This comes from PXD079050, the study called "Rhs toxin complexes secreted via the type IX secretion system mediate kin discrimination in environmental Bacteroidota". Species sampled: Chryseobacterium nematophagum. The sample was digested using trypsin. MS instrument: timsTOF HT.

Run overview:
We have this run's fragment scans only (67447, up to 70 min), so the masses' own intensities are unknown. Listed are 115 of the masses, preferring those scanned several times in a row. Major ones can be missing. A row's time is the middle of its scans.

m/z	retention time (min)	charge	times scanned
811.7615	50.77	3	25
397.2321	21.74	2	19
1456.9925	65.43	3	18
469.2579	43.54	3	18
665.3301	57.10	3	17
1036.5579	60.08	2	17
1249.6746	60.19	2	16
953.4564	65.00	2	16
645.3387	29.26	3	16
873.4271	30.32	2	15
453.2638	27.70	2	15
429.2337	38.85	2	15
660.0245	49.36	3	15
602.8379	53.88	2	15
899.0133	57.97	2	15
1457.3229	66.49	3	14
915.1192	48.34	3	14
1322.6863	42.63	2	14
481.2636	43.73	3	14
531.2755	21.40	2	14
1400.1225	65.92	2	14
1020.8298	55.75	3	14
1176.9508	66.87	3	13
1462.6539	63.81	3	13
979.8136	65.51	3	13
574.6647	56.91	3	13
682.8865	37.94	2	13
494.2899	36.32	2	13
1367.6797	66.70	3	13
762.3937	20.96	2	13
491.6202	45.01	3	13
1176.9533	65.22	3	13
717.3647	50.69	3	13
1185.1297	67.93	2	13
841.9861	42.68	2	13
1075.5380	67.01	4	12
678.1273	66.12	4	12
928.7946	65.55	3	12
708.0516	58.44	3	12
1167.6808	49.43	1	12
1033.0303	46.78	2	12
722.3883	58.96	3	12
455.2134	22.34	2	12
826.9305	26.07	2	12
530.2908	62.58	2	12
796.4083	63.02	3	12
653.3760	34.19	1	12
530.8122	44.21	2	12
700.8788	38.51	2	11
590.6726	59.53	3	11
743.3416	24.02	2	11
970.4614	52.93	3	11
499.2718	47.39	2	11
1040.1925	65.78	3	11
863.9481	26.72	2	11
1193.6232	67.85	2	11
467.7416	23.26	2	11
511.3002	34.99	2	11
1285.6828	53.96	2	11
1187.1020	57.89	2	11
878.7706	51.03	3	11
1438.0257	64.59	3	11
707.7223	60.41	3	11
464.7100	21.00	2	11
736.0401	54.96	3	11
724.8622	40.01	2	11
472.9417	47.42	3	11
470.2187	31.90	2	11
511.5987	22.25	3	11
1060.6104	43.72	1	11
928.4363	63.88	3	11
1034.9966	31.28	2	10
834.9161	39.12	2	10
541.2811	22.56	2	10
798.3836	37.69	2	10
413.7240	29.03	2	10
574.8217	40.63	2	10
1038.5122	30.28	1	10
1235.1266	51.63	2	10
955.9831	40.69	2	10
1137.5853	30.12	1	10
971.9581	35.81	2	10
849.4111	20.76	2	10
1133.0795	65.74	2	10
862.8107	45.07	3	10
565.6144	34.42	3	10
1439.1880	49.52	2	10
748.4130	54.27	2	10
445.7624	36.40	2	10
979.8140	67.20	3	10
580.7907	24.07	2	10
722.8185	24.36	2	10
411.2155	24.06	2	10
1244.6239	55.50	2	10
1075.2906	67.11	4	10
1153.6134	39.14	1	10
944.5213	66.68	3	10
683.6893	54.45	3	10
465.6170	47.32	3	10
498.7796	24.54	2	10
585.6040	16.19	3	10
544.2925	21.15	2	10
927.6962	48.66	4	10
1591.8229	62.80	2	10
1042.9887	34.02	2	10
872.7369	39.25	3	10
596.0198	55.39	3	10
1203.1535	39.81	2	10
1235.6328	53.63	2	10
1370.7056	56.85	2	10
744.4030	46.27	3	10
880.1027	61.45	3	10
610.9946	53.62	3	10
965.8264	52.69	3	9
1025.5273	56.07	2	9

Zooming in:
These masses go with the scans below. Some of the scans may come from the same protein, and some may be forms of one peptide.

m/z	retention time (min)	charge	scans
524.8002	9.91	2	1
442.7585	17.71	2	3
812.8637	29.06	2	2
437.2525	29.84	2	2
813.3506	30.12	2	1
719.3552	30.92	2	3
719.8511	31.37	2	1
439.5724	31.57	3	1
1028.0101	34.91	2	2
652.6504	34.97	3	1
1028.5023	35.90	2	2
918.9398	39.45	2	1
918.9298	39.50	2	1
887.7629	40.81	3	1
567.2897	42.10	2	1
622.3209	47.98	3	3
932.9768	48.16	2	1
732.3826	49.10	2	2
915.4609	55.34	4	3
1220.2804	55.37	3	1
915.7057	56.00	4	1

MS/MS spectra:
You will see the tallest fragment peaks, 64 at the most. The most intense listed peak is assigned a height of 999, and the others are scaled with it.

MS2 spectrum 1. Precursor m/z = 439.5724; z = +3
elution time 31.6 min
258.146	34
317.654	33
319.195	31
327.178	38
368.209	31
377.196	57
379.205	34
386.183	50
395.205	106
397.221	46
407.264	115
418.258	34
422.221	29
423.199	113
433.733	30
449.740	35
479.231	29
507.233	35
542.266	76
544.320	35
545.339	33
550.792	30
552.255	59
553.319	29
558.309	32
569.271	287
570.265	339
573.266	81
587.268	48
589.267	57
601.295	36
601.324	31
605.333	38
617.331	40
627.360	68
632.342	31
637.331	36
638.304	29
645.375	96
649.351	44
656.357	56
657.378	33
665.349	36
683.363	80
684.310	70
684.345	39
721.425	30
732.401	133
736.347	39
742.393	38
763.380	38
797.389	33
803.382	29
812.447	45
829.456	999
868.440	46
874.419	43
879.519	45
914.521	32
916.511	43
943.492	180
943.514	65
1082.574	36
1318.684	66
Explained peaks: 829.456 -> y7, 570.265 -> int PSTHF, 943.492 -> y8, 732.401 -> y6, 407.264 -> y3, 423.199 -> int PSTH, 645.375 -> y5, 627.360 -> y5-H2O, 386.183 -> int THF, 544.320 -> y4
Likeliest peptide: LYPNPSTHFIK
Confidence in the match: confident, 99%

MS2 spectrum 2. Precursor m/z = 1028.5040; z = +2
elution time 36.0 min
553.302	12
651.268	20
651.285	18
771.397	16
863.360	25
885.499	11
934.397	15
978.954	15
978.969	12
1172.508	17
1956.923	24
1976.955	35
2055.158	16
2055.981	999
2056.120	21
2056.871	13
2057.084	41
Explained peaks: 2055.981 -> parent, 863.360 -> y7, 1956.923 -> y18, 1172.508 -> y10, 771.397 -> b8, 934.397 -> y8, 978.954 -> y18²⁺, 553.302 -> b6
Likeliest peptide: VPLAGN[Deamidated]AFITHAPDNC[Carbamidomethyl]TEK
Confidence in the match: fairly confident, 85%

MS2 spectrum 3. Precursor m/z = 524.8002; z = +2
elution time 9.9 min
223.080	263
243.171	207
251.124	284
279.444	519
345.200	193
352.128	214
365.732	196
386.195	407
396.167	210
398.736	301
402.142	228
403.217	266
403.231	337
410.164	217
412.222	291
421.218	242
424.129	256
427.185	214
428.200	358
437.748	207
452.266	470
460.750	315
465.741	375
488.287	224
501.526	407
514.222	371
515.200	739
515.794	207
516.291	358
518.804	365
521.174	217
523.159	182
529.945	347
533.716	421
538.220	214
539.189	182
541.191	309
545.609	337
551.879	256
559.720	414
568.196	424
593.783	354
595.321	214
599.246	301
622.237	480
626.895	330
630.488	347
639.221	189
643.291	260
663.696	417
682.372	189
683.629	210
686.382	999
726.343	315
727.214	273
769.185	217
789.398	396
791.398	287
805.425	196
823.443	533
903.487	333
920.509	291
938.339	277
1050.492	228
Explained peaks: 686.382 -> y6, 823.443 -> y7, 386.195 -> b7-H2O²⁺, 789.398 -> b7, 516.291 -> parent-NH3²⁺, 460.750 -> y8²⁺, 412.222 -> y7²⁺, 403.217 -> y7-H2O²⁺, 243.171 -> y2-NH3, 515.794 -> parent-H2O²⁺, 805.425 -> y7-H2O, 345.200 -> b3-H2O
Likeliest peptide: KPHTSTHLK
Confidence in the match: leaning, 65%

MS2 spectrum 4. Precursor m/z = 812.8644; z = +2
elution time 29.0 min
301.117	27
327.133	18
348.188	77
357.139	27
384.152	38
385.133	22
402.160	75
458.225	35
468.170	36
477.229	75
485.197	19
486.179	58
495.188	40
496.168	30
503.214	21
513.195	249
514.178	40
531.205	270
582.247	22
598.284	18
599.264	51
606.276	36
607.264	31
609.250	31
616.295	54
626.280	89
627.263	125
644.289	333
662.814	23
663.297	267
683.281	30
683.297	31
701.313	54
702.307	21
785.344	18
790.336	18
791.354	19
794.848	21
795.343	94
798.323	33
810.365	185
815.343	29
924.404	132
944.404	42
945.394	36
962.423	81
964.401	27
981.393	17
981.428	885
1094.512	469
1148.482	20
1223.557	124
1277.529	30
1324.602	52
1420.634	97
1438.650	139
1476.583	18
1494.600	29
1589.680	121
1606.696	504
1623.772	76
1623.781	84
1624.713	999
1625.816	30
Explained peaks: 1624.713 -> parent, 981.428 -> y10, 1094.512 -> y11, 644.289 -> b6, 531.205 -> b5, 663.297 -> y7, 513.195 -> b5-H2O, 810.365 -> y8, 1438.650 -> y14, 924.404 -> y9, 627.263 -> b6-NH3, 1223.557 -> y12, 1420.634 -> y14-H2O, 626.280 -> b6-H2O, 962.423 -> b9, 348.188 -> y4, 477.229 -> y5, 402.160 -> b4, 701.313 -> b7, 616.295 -> a6, 1324.602 -> y13, 944.404 -> b9-H2O, 514.178 -> b5-NH3, 384.152 -> b4-H2O, 606.276 -> y6, 945.394 -> b9-NH3, 458.225 -> int NTEI, 798.323 -> b8-NH3, 683.297 -> b7-H2O, 1277.529 -> b12, 815.343 -> b8, 964.401 -> y10-NH3, 301.117 -> b3, 662.814 -> y13²⁺, 385.133 -> b4-NH3, 503.214 -> a5, 1148.482 -> b11
Likeliest peptide: GENTEIGNFGEEGSGK
Confidence in the match: confident, 99%

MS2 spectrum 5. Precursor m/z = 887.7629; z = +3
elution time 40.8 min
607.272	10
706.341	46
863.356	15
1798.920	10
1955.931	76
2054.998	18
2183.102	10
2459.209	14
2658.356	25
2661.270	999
Explained peaks: 2661.270 -> parent, 1955.931 -> y18, 706.341 -> b6, 2054.998 -> y19, 863.356 -> y7, 2459.209 -> y22, 1798.920 -> b17, 2183.102 -> y20, 607.272 -> b5
Likeliest peptide: SDFEKVPLAGNAFITHAPDNC[Carbamidomethyl]TEK
Confidence in the match: tentative, 60%

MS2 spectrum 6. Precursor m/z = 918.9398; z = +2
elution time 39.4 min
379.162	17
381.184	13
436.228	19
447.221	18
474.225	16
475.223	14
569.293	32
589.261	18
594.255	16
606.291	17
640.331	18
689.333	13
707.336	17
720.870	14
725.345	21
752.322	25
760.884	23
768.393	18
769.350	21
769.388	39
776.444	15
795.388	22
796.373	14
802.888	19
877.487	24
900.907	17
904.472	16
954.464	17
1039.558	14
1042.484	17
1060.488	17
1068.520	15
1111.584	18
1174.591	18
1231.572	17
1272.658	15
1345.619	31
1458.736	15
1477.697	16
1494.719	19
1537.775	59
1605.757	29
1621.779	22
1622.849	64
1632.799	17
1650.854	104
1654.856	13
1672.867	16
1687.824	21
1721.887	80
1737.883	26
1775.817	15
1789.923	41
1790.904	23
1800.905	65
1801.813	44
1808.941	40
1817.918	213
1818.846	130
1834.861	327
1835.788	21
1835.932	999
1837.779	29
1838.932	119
Explained peaks: 569.293 -> y5, 1345.619 -> y11, 752.322 -> b6-NH3, 1621.779 -> y13, 769.350 -> b6, 802.888 -> y13-NH3²⁺, 640.331 -> y6, 768.393 -> y7, 589.261 -> b5-NH3, 1231.572 -> y10, 379.162 -> b3, 606.291 -> b5, 954.464 -> y8, 474.225 -> b4-H2O, 1068.520 -> y9, 475.223 -> b4-NH3
Likeliest peptide: QSYINYNWQAGTTYK
Confidence in the match: fairly confident, 90%

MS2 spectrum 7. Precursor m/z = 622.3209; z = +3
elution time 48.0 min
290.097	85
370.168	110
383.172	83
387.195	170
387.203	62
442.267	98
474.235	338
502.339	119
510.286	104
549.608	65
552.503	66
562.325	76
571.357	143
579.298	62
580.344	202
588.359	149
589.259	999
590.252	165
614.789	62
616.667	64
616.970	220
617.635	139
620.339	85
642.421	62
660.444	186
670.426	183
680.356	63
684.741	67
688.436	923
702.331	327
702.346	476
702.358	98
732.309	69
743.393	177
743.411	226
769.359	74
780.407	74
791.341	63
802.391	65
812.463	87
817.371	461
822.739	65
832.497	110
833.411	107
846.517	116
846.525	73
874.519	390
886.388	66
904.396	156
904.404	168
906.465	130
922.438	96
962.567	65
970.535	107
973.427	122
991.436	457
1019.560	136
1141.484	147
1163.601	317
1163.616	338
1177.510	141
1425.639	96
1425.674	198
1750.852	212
Explained peaks: 589.259 -> y5, 688.436 -> b6, 702.346 -> y6, 817.371 -> y7, 991.436 -> y9, 874.519 -> b7, 474.235 -> y4, 1163.616 -> b10, 660.444 -> a6, 670.426 -> b6-H2O, 387.195 -> y3, 904.404 -> y8, 571.357 -> b5-H2O, 1177.510 -> y10, 973.427 -> y9-H2O, 502.339 -> b4, 370.168 -> y3-NH3, 290.097 -> int SSD, 846.525 -> a7, 886.388 -> y8-H2O
Likeliest peptide: KILFSVWSSDLDSPDR
Confidence in the match: confident, 99%

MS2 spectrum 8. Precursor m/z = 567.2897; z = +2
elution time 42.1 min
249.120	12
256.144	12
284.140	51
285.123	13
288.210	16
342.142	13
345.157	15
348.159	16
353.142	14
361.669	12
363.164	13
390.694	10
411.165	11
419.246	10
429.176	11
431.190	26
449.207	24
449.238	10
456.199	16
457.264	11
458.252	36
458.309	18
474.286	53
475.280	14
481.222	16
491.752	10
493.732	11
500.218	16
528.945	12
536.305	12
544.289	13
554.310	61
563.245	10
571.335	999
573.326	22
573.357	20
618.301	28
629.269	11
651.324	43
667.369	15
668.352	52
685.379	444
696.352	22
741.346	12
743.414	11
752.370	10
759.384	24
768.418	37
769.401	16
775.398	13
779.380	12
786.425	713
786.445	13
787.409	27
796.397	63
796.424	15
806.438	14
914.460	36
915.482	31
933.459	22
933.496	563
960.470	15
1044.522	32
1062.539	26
Explained peaks: 571.335 -> y4, 786.425 -> y6, 933.496 -> y7, 685.379 -> y5, 554.310 -> y4-NH3, 474.286 -> y3, 668.352 -> y5-NH3, 284.140 -> int PW, 768.418 -> y6-H2O, 458.252 -> y7-H2O²⁺, 1044.522 -> y8-H2O, 915.482 -> y7-H2O, 1062.539 -> y8, 431.190 -> b4-H2O, 449.207 -> b4, 348.159 -> b3, 769.401 -> y6-NH3, 345.157 -> int FTN-H2O, 363.164 -> int FTN, 256.144 -> int PW-CO, 457.264 -> y3-NH3, 563.245 -> b5
Likeliest peptide: AEFTNPWIR
Confidence in the match: confident, 99%

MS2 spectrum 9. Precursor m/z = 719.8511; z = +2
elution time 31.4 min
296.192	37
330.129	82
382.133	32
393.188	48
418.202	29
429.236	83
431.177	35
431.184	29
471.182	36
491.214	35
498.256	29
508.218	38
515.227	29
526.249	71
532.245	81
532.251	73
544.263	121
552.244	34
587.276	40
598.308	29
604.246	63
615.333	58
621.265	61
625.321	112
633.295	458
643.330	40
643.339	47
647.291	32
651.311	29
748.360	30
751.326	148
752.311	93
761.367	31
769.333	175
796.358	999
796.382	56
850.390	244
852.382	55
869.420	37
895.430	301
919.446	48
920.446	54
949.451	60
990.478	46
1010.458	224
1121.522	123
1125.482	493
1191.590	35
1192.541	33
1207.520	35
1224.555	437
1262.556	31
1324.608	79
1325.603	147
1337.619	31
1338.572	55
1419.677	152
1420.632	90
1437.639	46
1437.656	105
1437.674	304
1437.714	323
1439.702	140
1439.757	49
Explained peaks: 796.358 -> y6, 1125.482 -> y9, 633.295 -> y5, 1224.555 -> y10, 895.430 -> y7, 1010.458 -> y8, 1325.603 -> y11, 544.263 -> b5, 625.321 -> b6-H2O, 429.236 -> b4, 330.129 -> int VDD, 532.245 -> y4, 526.249 -> b5-H2O, 615.333 -> a6, 643.330 -> b6, 296.192 -> b3-H2O, 1207.520 -> y10-NH3, 431.177 -> int TVDD, 418.202 -> y3, 515.227 -> y4-NH3
Likeliest peptide: LTVDDVYTNNQ[Deamidated]R
Confidence in the match: leaning, 80%
Competing matches: LTVDDVYTNN[Deamidated]QR - doubtful, 15%
The site of the modification is ambiguous.

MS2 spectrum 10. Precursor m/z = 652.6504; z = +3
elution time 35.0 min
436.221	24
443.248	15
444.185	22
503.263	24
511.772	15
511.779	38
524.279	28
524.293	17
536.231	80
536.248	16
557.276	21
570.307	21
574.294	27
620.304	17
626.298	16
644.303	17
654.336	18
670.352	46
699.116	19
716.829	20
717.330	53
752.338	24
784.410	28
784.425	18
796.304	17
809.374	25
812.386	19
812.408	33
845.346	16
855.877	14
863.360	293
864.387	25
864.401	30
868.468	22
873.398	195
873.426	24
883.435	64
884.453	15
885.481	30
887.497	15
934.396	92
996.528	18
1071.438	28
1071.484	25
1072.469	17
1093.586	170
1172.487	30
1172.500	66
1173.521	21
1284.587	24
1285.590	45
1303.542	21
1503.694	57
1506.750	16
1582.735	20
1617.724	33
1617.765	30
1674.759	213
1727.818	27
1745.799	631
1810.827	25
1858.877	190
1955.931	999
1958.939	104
Compared with scan 2, the neutral mass is about 100.06 Da lighter. Shared peaks include scan 2's y7, y8 and y10.
Explained peaks: 1955.931 -> parent, 1745.799 -> y16, 863.360 -> y7, 1674.759 -> y15, 873.398 -> y16²⁺, 1858.877 -> y17, 1093.586 -> b11, 934.396 -> y8, 536.231 -> y9²⁺, 1172.500 -> y10, 1503.694 -> y13, 1285.590 -> y11, 1617.724 -> y14, 864.401 -> y16-H2O²⁺, 885.481 -> b9, 524.279 -> b6, 1071.438 -> y9, 809.374 -> y14²⁺, 752.338 -> y13²⁺, 436.221 -> b5-NH3, 503.263 -> b10-NH3²⁺, 868.468 -> b9-NH3, 716.829 -> y12²⁺, 784.425 -> b8, 654.336 -> b7-NH3, 845.346 -> y7-H2O, 511.772 -> b10²⁺
Likeliest peptide: PLAGNAFITHAPDNC[Carbamidomethyl]TEK
Confidence in the match: confident, 99%

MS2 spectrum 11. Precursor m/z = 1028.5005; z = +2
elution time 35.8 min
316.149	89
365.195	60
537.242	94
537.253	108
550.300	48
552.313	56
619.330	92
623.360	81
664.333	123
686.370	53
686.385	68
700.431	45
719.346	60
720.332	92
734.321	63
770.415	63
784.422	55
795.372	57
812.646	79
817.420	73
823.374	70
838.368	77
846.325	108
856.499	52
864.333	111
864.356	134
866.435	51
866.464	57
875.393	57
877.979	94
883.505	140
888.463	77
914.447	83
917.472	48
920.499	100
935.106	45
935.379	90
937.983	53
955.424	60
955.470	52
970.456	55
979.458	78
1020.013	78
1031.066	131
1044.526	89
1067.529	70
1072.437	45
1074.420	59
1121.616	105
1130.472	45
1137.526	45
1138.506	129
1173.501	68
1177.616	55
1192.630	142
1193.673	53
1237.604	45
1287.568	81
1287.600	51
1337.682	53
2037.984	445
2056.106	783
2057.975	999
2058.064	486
Explained peaks: 1192.630 -> b12, 883.505 -> b9, 864.333 -> y7, 846.325 -> y7-H2O, 1121.616 -> b11, 537.242 -> y4, 935.379 -> y8, 623.360 -> b7, 838.368 -> y15²⁺, 1173.501 -> y10, 770.415 -> b8, 955.424 -> b18²⁺, 866.464 -> b9-NH3, 552.313 -> b6, 970.456 -> y18-NH3²⁺, 1072.437 -> y9
Likeliest peptide: VPLAGNAFITHAPDN[Deamidated]C[Carbamidomethyl]TEK
Confidence in the match: fairly confident, 90%

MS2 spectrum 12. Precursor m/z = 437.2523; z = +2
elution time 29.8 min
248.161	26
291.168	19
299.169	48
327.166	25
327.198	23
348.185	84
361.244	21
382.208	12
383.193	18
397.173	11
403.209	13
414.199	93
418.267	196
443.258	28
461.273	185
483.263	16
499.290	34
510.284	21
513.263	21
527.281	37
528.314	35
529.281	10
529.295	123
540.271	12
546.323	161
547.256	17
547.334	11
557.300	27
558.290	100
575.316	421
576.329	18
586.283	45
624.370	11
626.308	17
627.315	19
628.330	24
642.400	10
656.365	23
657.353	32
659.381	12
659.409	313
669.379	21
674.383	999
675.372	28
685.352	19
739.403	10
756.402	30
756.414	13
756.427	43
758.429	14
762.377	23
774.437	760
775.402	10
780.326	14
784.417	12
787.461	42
Explained peaks: 774.437 -> y7, 659.409 -> y6, 418.267 -> y4, 546.323 -> y5, 529.295 -> y5-NH3, 414.199 -> int DLQG, 299.169 -> int LQG, 756.427 -> y7-H2O, 528.314 -> y5-H2O, 248.161 -> y2, 361.244 -> y3, 513.263 -> b5
Likeliest peptide: VDLQGITK
Confidence in the match: leaning, 75%
Competing matches: VDLQGLTK - doubtful, 15%
I/L variants: identical fragment masses.

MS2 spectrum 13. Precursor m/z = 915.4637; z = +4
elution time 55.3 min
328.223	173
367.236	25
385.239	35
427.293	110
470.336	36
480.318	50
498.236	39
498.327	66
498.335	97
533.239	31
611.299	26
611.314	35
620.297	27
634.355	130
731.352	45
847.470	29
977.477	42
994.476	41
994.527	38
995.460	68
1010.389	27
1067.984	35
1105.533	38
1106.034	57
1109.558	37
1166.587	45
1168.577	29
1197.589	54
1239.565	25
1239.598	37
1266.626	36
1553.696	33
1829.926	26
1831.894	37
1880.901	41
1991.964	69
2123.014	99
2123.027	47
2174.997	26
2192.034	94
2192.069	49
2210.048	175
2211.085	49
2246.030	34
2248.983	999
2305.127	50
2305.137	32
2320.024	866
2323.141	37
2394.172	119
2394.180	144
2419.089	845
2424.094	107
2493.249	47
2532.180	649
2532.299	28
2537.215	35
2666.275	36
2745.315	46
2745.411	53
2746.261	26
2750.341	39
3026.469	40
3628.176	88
Explained peaks: 2210.048 -> b21, 634.355 -> y6, 2394.172 -> b23, 2123.014 -> b20, 2192.034 -> b21-H2O, 1106.034 -> b21²⁺ isotope, 1197.589 -> b23²⁺, 2745.411 -> y26, 2305.127 -> b22-H2O, 2493.249 -> b24, 1166.587 -> y11, 731.352 -> b14²⁺, 1880.901 -> b18, 994.527 -> y9, 1105.533 -> b21²⁺, 2323.141 -> b22, 1109.558 -> y10, 1266.626 -> b25-H2O²⁺, 847.470 -> y8
Likeliest peptide: VTVNGVSQEVSHSHASNFLESIAVGDFNVPAGYVK
Confidence in the match: fairly confident, 90%

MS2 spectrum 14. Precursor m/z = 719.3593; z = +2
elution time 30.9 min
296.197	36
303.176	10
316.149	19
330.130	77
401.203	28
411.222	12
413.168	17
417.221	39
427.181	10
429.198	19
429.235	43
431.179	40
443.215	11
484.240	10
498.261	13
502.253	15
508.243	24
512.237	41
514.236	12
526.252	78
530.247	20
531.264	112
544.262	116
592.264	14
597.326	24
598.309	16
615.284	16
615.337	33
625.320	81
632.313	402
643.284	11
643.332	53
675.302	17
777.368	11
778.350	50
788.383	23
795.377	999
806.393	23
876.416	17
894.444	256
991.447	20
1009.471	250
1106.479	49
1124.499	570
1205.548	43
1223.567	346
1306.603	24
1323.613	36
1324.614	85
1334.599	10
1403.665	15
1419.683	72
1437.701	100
Explained peaks: 795.377 -> y6, 1124.499 -> y9, 632.313 -> y5, 1223.567 -> y10, 894.444 -> y7, 1009.471 -> y8, 544.262 -> b5, 531.264 -> y4, 1437.701 -> parent, 1324.614 -> y11, 625.320 -> b6-H2O, 526.252 -> b5-H2O, 330.130 -> int VDD, 643.332 -> b6, 778.350 -> y6-NH3, 1106.479 -> y9-H2O, 1205.548 -> y10-H2O, 429.235 -> b4, 431.179 -> int TVDD, 417.221 -> y3, 296.197 -> b3-H2O, 615.337 -> a6, 1306.603 -> y11-H2O, 788.383 -> b7-H2O, 806.393 -> b7, 316.149 -> int TVD, 429.198 -> int VDDV, 615.284 -> y5-NH3, 411.222 -> b4-H2O, 514.236 -> y4-NH3, 777.368 -> y6-H2O, 303.176 -> y2
Likeliest peptide: LTVDDVYTNNQR
Confidence in the match: confident, 99%

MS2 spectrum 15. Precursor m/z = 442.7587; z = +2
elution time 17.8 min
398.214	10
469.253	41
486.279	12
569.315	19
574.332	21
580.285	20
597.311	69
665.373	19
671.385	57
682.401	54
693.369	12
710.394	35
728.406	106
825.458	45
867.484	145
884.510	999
Explained peaks: 884.510 -> parent, 728.406 -> y7, 597.311 -> b6, 671.385 -> y6, 682.401 -> a7, 469.253 -> b5, 710.394 -> b7, 574.332 -> y5, 580.285 -> b6-NH3, 569.315 -> a6, 693.369 -> b7-NH3, 398.214 -> b4
Likeliest peptide: RGPSAQLR
Confidence in the match: confident, 99%

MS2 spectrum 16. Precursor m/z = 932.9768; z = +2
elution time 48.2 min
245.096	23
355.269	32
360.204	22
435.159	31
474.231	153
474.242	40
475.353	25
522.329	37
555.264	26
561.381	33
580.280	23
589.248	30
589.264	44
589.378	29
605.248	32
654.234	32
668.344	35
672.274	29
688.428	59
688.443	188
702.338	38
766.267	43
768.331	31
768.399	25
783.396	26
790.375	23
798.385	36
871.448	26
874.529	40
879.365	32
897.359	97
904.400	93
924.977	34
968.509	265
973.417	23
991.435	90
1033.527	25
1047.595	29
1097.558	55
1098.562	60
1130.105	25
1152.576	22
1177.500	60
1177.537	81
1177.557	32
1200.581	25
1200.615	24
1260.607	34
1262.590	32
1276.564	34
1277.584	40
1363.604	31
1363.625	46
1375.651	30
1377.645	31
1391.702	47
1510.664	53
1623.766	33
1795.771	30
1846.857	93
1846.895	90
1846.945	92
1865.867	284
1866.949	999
The same neutral mass as scan 7, in a different charge state and at about the same time. Shared peaks include that scan's b6, b7, y4, y5, y6, y8, y9 and y10.
Explained peaks: 688.443 -> b6, 474.231 -> y4, 904.400 -> y8, 991.435 -> y9, 1177.500 -> y10, 1510.664 -> y13, 1391.702 -> b12, 589.264 -> y5, 874.529 -> b7, 702.338 -> y6, 1276.564 -> y11, 1623.766 -> y14, 355.269 -> b3, 1363.604 -> y12, 589.378 -> b5, 973.417 -> y9-H2O
Likeliest peptide: KILFSVWSSDLDSPDR
Confidence in the match: confident, 99%

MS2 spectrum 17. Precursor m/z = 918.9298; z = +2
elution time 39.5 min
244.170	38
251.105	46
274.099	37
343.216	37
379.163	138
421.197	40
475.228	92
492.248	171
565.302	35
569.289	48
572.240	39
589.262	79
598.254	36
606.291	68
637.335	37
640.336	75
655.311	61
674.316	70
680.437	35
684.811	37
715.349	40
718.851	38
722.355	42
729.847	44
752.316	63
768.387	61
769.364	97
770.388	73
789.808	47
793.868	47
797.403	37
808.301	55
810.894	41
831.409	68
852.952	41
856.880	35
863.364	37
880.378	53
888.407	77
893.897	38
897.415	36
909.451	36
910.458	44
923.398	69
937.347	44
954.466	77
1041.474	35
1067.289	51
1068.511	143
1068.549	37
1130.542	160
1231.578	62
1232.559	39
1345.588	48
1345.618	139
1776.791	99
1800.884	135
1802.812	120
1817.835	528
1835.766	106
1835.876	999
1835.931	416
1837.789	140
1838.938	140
The same precursor as scan 6 and at about the same time. The peaks in common include scan 6's b6, y5, y6, y7, y8, y9, y10 and y11.
Explained peaks: 492.248 -> b4, 1068.511 -> y9, 1345.618 -> y11, 379.163 -> b3, 769.364 -> b6, 589.262 -> b5-NH3, 954.466 -> y8, 640.336 -> y6, 606.291 -> b5, 752.316 -> b6-NH3, 1231.578 -> y10, 768.387 -> y7, 569.289 -> y5, 729.847 -> y12²⁺
Likeliest peptide: QSYINYNWQAGTTYK
Confidence in the match: confident, 99%

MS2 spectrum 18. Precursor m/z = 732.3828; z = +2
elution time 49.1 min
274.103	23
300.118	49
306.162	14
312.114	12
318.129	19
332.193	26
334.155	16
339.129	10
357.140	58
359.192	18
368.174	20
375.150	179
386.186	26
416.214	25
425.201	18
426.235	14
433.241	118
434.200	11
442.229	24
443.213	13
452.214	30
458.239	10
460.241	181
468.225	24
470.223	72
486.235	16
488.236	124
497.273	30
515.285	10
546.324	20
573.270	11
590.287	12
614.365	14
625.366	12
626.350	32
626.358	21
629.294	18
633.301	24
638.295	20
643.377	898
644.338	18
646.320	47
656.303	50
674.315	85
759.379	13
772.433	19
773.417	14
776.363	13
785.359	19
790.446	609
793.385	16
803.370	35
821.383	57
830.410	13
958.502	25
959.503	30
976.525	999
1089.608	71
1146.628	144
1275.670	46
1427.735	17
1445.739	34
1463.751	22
Explained peaks: 976.525 -> y8, 643.377 -> y6, 790.446 -> y7, 460.241 -> a5, 375.150 -> b4, 1146.628 -> y10, 488.236 -> b5, 433.241 -> y4, 674.315 -> b6, 470.223 -> b5-H2O, 1089.608 -> y9, 357.140 -> b4-H2O, 821.383 -> b7, 656.303 -> b6-H2O, 300.118 -> b3-H2O, 646.320 -> a6, 1275.670 -> y11, 803.370 -> b7-H2O, 626.350 -> y6-NH3, 959.503 -> y8-NH3, 497.273 -> int PITNA, 332.193 -> y3, 416.214 -> y4-NH3, 274.103 -> int SEG, 1463.751 -> parent, 546.324 -> y5, 318.129 -> b3, 772.433 -> y7-H2O, 793.385 -> a7, 334.155 -> int WF, 486.235 -> int EGIW, 306.162 -> int WF-CO, 773.417 -> y7-NH3, 426.235 -> int PITN, 625.366 -> y6-H2O
Likeliest peptide: TSEGIWFPITNAK
Confidence in the match: confident, 99%

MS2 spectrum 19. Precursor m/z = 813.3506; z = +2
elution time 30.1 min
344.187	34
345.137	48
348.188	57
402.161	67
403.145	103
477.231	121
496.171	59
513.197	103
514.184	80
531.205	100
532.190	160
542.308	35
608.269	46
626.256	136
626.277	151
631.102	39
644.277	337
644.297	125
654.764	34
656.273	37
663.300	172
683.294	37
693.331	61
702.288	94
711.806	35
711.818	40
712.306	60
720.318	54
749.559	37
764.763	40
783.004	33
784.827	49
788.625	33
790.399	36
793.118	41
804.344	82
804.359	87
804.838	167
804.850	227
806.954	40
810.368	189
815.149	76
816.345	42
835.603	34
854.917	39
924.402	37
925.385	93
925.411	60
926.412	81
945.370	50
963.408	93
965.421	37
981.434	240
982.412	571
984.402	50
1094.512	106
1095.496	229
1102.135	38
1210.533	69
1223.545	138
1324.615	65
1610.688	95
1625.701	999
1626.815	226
Against scan 4, this peptide measures about 0.97 Da heavier. Shared peaks include scan 4's b4, b5, b6, y4, y5, y7 and y8. Shifted by that mass: that scan's b9 to 963.408, y9 to 925.385, y10 to 982.412, y11 to 1095.496.
Explained peaks: 1625.701 -> parent, 982.412 -> y10, 1095.496 -> y11, 810.368 -> y8, 663.300 -> y7, 804.838 -> parent-NH3²⁺, 626.277 -> b6-H2O, 644.297 -> b6, 477.231 -> y5, 513.197 -> b5-H2O, 403.145 -> int EEGS, 531.205 -> b5, 925.385 -> y9, 963.408 -> b9, 804.344 -> parent-H2O²⁺, 514.184 -> b5-NH3, 402.161 -> b4, 348.188 -> y4, 720.318 -> y14²⁺, 784.827 -> y15²⁺, 816.345 -> b8, 683.294 -> b7-H2O, 711.806 -> y14-NH3²⁺
Likeliest peptide: GENTEIGN[Deamidated]FGEEGSGK
Confidence in the match: confident, 98%

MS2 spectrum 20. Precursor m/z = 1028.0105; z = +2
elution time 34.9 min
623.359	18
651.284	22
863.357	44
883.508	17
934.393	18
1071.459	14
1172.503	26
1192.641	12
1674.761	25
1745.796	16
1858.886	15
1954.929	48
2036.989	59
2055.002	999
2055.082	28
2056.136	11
Relative to scan 11, this peptide measures about 0.98 Da lighter. Shared peaks include that scan's b7, b9 and b12. Moved by the same mass: scan 11's y7 to 863.357, y8 to 934.393, y9 to 1071.459, y10 to 1172.503.
Explained peaks: 2055.002 -> parent, 863.357 -> y7, 1172.503 -> y10, 1674.761 -> y15, 651.284 -> y5, 623.359 -> b7, 934.393 -> y8, 883.508 -> b9, 1745.796 -> y16, 1858.886 -> y17, 1071.459 -> y9, 1192.641 -> b12
Likeliest peptide: VPLAGNAFITHAPDNC[Carbamidomethyl]TEK
Confidence in the match: confident, 99%

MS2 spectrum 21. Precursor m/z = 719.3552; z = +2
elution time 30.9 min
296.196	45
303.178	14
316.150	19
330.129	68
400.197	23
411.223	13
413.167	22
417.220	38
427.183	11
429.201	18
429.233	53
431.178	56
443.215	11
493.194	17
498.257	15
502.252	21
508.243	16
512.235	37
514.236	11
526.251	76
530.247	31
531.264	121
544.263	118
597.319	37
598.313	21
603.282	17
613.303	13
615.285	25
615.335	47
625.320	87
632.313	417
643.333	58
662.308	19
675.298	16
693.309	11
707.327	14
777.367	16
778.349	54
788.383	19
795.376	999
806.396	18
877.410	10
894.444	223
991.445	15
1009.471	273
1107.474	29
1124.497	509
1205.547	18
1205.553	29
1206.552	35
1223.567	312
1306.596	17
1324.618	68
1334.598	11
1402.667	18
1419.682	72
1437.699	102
Same precursor as scan 14 and at about the same time. The peaks in common include that scan's y4, y5, y6, y7, y8, y9, y10 and y11.
Explained peaks: 795.376 -> y6, 1124.497 -> y9, 632.313 -> y5, 1223.567 -> y10, 1009.471 -> y8, 894.444 -> y7, 531.264 -> y4, 544.263 -> b5, 1437.699 -> parent, 625.320 -> b6-H2O, 526.251 -> b5-H2O, 1324.618 -> y11, 330.129 -> int VDD, 643.333 -> b6, 431.178 -> int TVDD, 778.349 -> y6-NH3, 429.233 -> b4, 615.335 -> a6, 296.196 -> b3-H2O, 417.220 -> y3, 1206.552 -> y10-NH3, 1205.553 -> y10-H2O, 1107.474 -> y9-NH3, 615.285 -> y5-NH3, 400.197 -> y3-NH3, 788.383 -> b7-H2O, 316.150 -> int TVD, 806.396 -> b7, 429.201 -> int VDDV, 493.194 -> int DDVY, 1306.596 -> y11-H2O, 603.282 -> y10-H2O²⁺, 777.367 -> y6-H2O, 303.178 -> y2, 411.223 -> b4-H2O, 514.236 -> y4-NH3, 877.410 -> y7-NH3
Likeliest peptide: LTVDDVYTNNQR
Confidence in the match: confident, 99%

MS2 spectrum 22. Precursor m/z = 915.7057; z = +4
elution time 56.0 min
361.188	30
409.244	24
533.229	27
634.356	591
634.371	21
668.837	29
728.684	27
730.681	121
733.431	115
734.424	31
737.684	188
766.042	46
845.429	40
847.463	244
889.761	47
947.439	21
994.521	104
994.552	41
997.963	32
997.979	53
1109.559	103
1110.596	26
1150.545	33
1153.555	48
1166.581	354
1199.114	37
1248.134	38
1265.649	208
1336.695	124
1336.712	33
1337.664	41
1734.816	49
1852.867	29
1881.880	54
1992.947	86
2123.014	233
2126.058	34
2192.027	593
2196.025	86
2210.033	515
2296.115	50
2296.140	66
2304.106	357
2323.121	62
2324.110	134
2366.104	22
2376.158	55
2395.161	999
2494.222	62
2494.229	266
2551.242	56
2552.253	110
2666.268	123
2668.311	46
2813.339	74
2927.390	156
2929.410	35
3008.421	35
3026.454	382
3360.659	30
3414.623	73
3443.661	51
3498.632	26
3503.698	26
Against scan 13, this peptide measures about 0.97 Da heavier. Recurring here: that scan's y6, y8, y9, y10 and y11. Shifted by that mass: scan 13's b18 to 1881.880, b22 to 2324.110, b23 to 2395.161, b24 to 2494.222.
Explained peaks: 2395.161 -> b23, 634.356 -> y6, 3026.454 -> b29, 1166.581 -> y11, 847.463 -> y8, 1265.649 -> y12, 737.684 -> b21³⁺, 2927.390 -> b28, 2324.110 -> b22, 1336.695 -> y13, 2666.268 -> b26, 733.431 -> y7, 2552.253 -> b25 isotope, 994.521 -> y9, 1109.559 -> y10, 2813.339 -> b27, 3414.623 -> b33, 2494.222 -> b24, 2551.242 -> b25, 1881.880 -> b18, 997.979 -> b19²⁺, 2296.115 -> a22, 1734.816 -> b17, 1153.555 -> b22-H2O²⁺, 3008.421 -> b29-H2O, 3360.659 -> y32, 361.188 -> int FNV, 668.837 -> y13²⁺, 409.244 -> y3
Likeliest peptide: VTVN[Deamidated]GVSQEVSHSHASNFLESIAVGDFNVPAGYVK
Confidence in the match: tentative, 60%
Competing matches: VTVNGVSQEVSHSHASN[Deamidated]FLESIAVGDFNVPAGYVK - doubtful, 15%; VTVNGVSQ[Deamidated]EVSHSHASNFLESIAVGDFNVPAGYVK - doubtful, 10%
The site of the modification is ambiguous.

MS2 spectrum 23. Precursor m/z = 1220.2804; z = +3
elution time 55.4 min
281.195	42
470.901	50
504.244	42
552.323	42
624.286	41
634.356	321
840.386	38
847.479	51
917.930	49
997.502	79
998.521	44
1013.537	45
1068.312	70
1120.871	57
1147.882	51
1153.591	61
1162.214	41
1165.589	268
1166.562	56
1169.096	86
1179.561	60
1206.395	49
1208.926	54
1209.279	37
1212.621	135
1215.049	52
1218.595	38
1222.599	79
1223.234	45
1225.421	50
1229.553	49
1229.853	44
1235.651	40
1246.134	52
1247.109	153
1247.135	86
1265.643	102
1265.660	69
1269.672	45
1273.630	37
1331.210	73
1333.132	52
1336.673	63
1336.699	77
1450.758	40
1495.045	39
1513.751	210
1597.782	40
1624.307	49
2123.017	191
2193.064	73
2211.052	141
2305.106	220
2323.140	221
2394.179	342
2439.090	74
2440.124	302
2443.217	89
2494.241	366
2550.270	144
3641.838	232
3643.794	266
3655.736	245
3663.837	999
The same neutral mass as scan 13, in a different charge state and at about the same time. The peaks in common include scan 13's b20, b22, b23, y6, y8 and y11.
Explained peaks: 2394.179 -> b23, 634.356 -> y6, 2323.140 -> b22, 2305.106 -> b22-H2O, 2123.017 -> b20, 1247.109 -> b24²⁺, 2550.270 -> b25, 997.502 -> b19²⁺, 1336.699 -> y13, 2193.064 -> b21-NH3, 1265.660 -> y12, 1166.562 -> y11, 1333.132 -> b26²⁺, 847.479 -> y8, 1013.537 -> b10, 504.244 -> int NFLE, 552.323 -> b6-H2O
Likeliest peptide: VTVNGVSQEVSHSHASNFLESIAVGDFNVPAGYVK
Confidence in the match: fairly confident, 90%

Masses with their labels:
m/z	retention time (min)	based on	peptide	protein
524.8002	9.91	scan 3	KPHTSTHLK (uncertain)	DUF3472 domain-containing protein (A0A3M7LB49), if the peptide is right
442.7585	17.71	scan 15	RGPSAQLR	DUF3472 domain-containing protein (A0A3M7LB49)
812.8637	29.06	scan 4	GENTEIGNFGEEGSGK	DUF3472 domain-containing protein (A0A3M7LB49)
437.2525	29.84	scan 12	VDLQGITK (I or L uncertain)	DUF3472 domain-containing protein (A0A3M7LB49)
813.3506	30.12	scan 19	GENTEIGN[Deamidated]FGEEGSGK	DUF3472 domain-containing protein (A0A3M7LB49)
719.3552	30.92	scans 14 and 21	LTVDDVYTNNQR	DUF3472 domain-containing protein (A0A3M7LB49)
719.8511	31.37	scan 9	LTVDDVYTNNQ[Deamidated]R (site uncertain)	DUF3472 domain-containing protein (A0A3M7LB49)
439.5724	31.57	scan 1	LYPNPSTHFIK	DUF3472 domain-containing protein (A0A3M7LB49)
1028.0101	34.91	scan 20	VPLAGNAFITHAPDNC[Carbamidomethyl]TEK	DUF3472 domain-containing protein (A0A3M7LB49)
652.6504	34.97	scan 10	PLAGNAFITHAPDNC[Carbamidomethyl]TEK	DUF3472 domain-containing protein (A0A3M7LB49)
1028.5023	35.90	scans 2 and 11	VPLAGNAFITHAPDN[Deamidated]C[Carbamidomethyl]TEK	DUF3472 domain-containing protein (A0A3M7LB49)
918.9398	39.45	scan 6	QSYINYNWQAGTTYK	DUF3472 domain-containing protein (A0A3M7LB49)
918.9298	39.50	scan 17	QSYINYNWQAGTTYK	DUF3472 domain-containing protein (A0A3M7LB49)
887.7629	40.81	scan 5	SDFEKVPLAGNAFITHAPDNC[Carbamidomethyl]TEK (uncertain)	DUF3472 domain-containing protein (A0A3M7LB49), if the peptide is right
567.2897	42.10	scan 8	AEFTNPWIR	DUF3472 domain-containing protein (A0A3M7LB49)
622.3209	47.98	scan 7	KILFSVWSSDLDSPDR	DUF3472 domain-containing protein (A0A3M7LB49)
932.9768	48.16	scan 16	KILFSVWSSDLDSPDR	DUF3472 domain-containing protein (A0A3M7LB49)
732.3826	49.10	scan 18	TSEGIWFPITNAK	DUF3472 domain-containing protein (A0A3M7LB49)
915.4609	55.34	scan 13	VTVNGVSQEVSHSHASNFLESIAVGDFNVPAGYVK	DUF3472 domain-containing protein (A0A3M7LB49)
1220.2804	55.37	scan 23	VTVNGVSQEVSHSHASNFLESIAVGDFNVPAGYVK	DUF3472 domain-containing protein (A0A3M7LB49)
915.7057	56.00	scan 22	VTVN[Deamidated]GVSQEVSHSHASNFLESIAVGDFNVPAGYVK (site uncertain)	DUF3472 domain-containing protein (A0A3M7LB49)

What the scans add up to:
- Scans 1, 2, 4, 6, 7, 8, 9, 10, 11, 12, 13, 14, 15, 16, 17, 18, 19, 20, 21, 22 and 23: 12 peptides of DUF3472 domain-containing protein (D1632_14290, A0A3M7LB49). These scans cover residues 65-83, 128-170, 206-213, 263-278, 291-321, 384-417 and 480-490 of its 553 residues. Scans 3 and 5 may belong here too.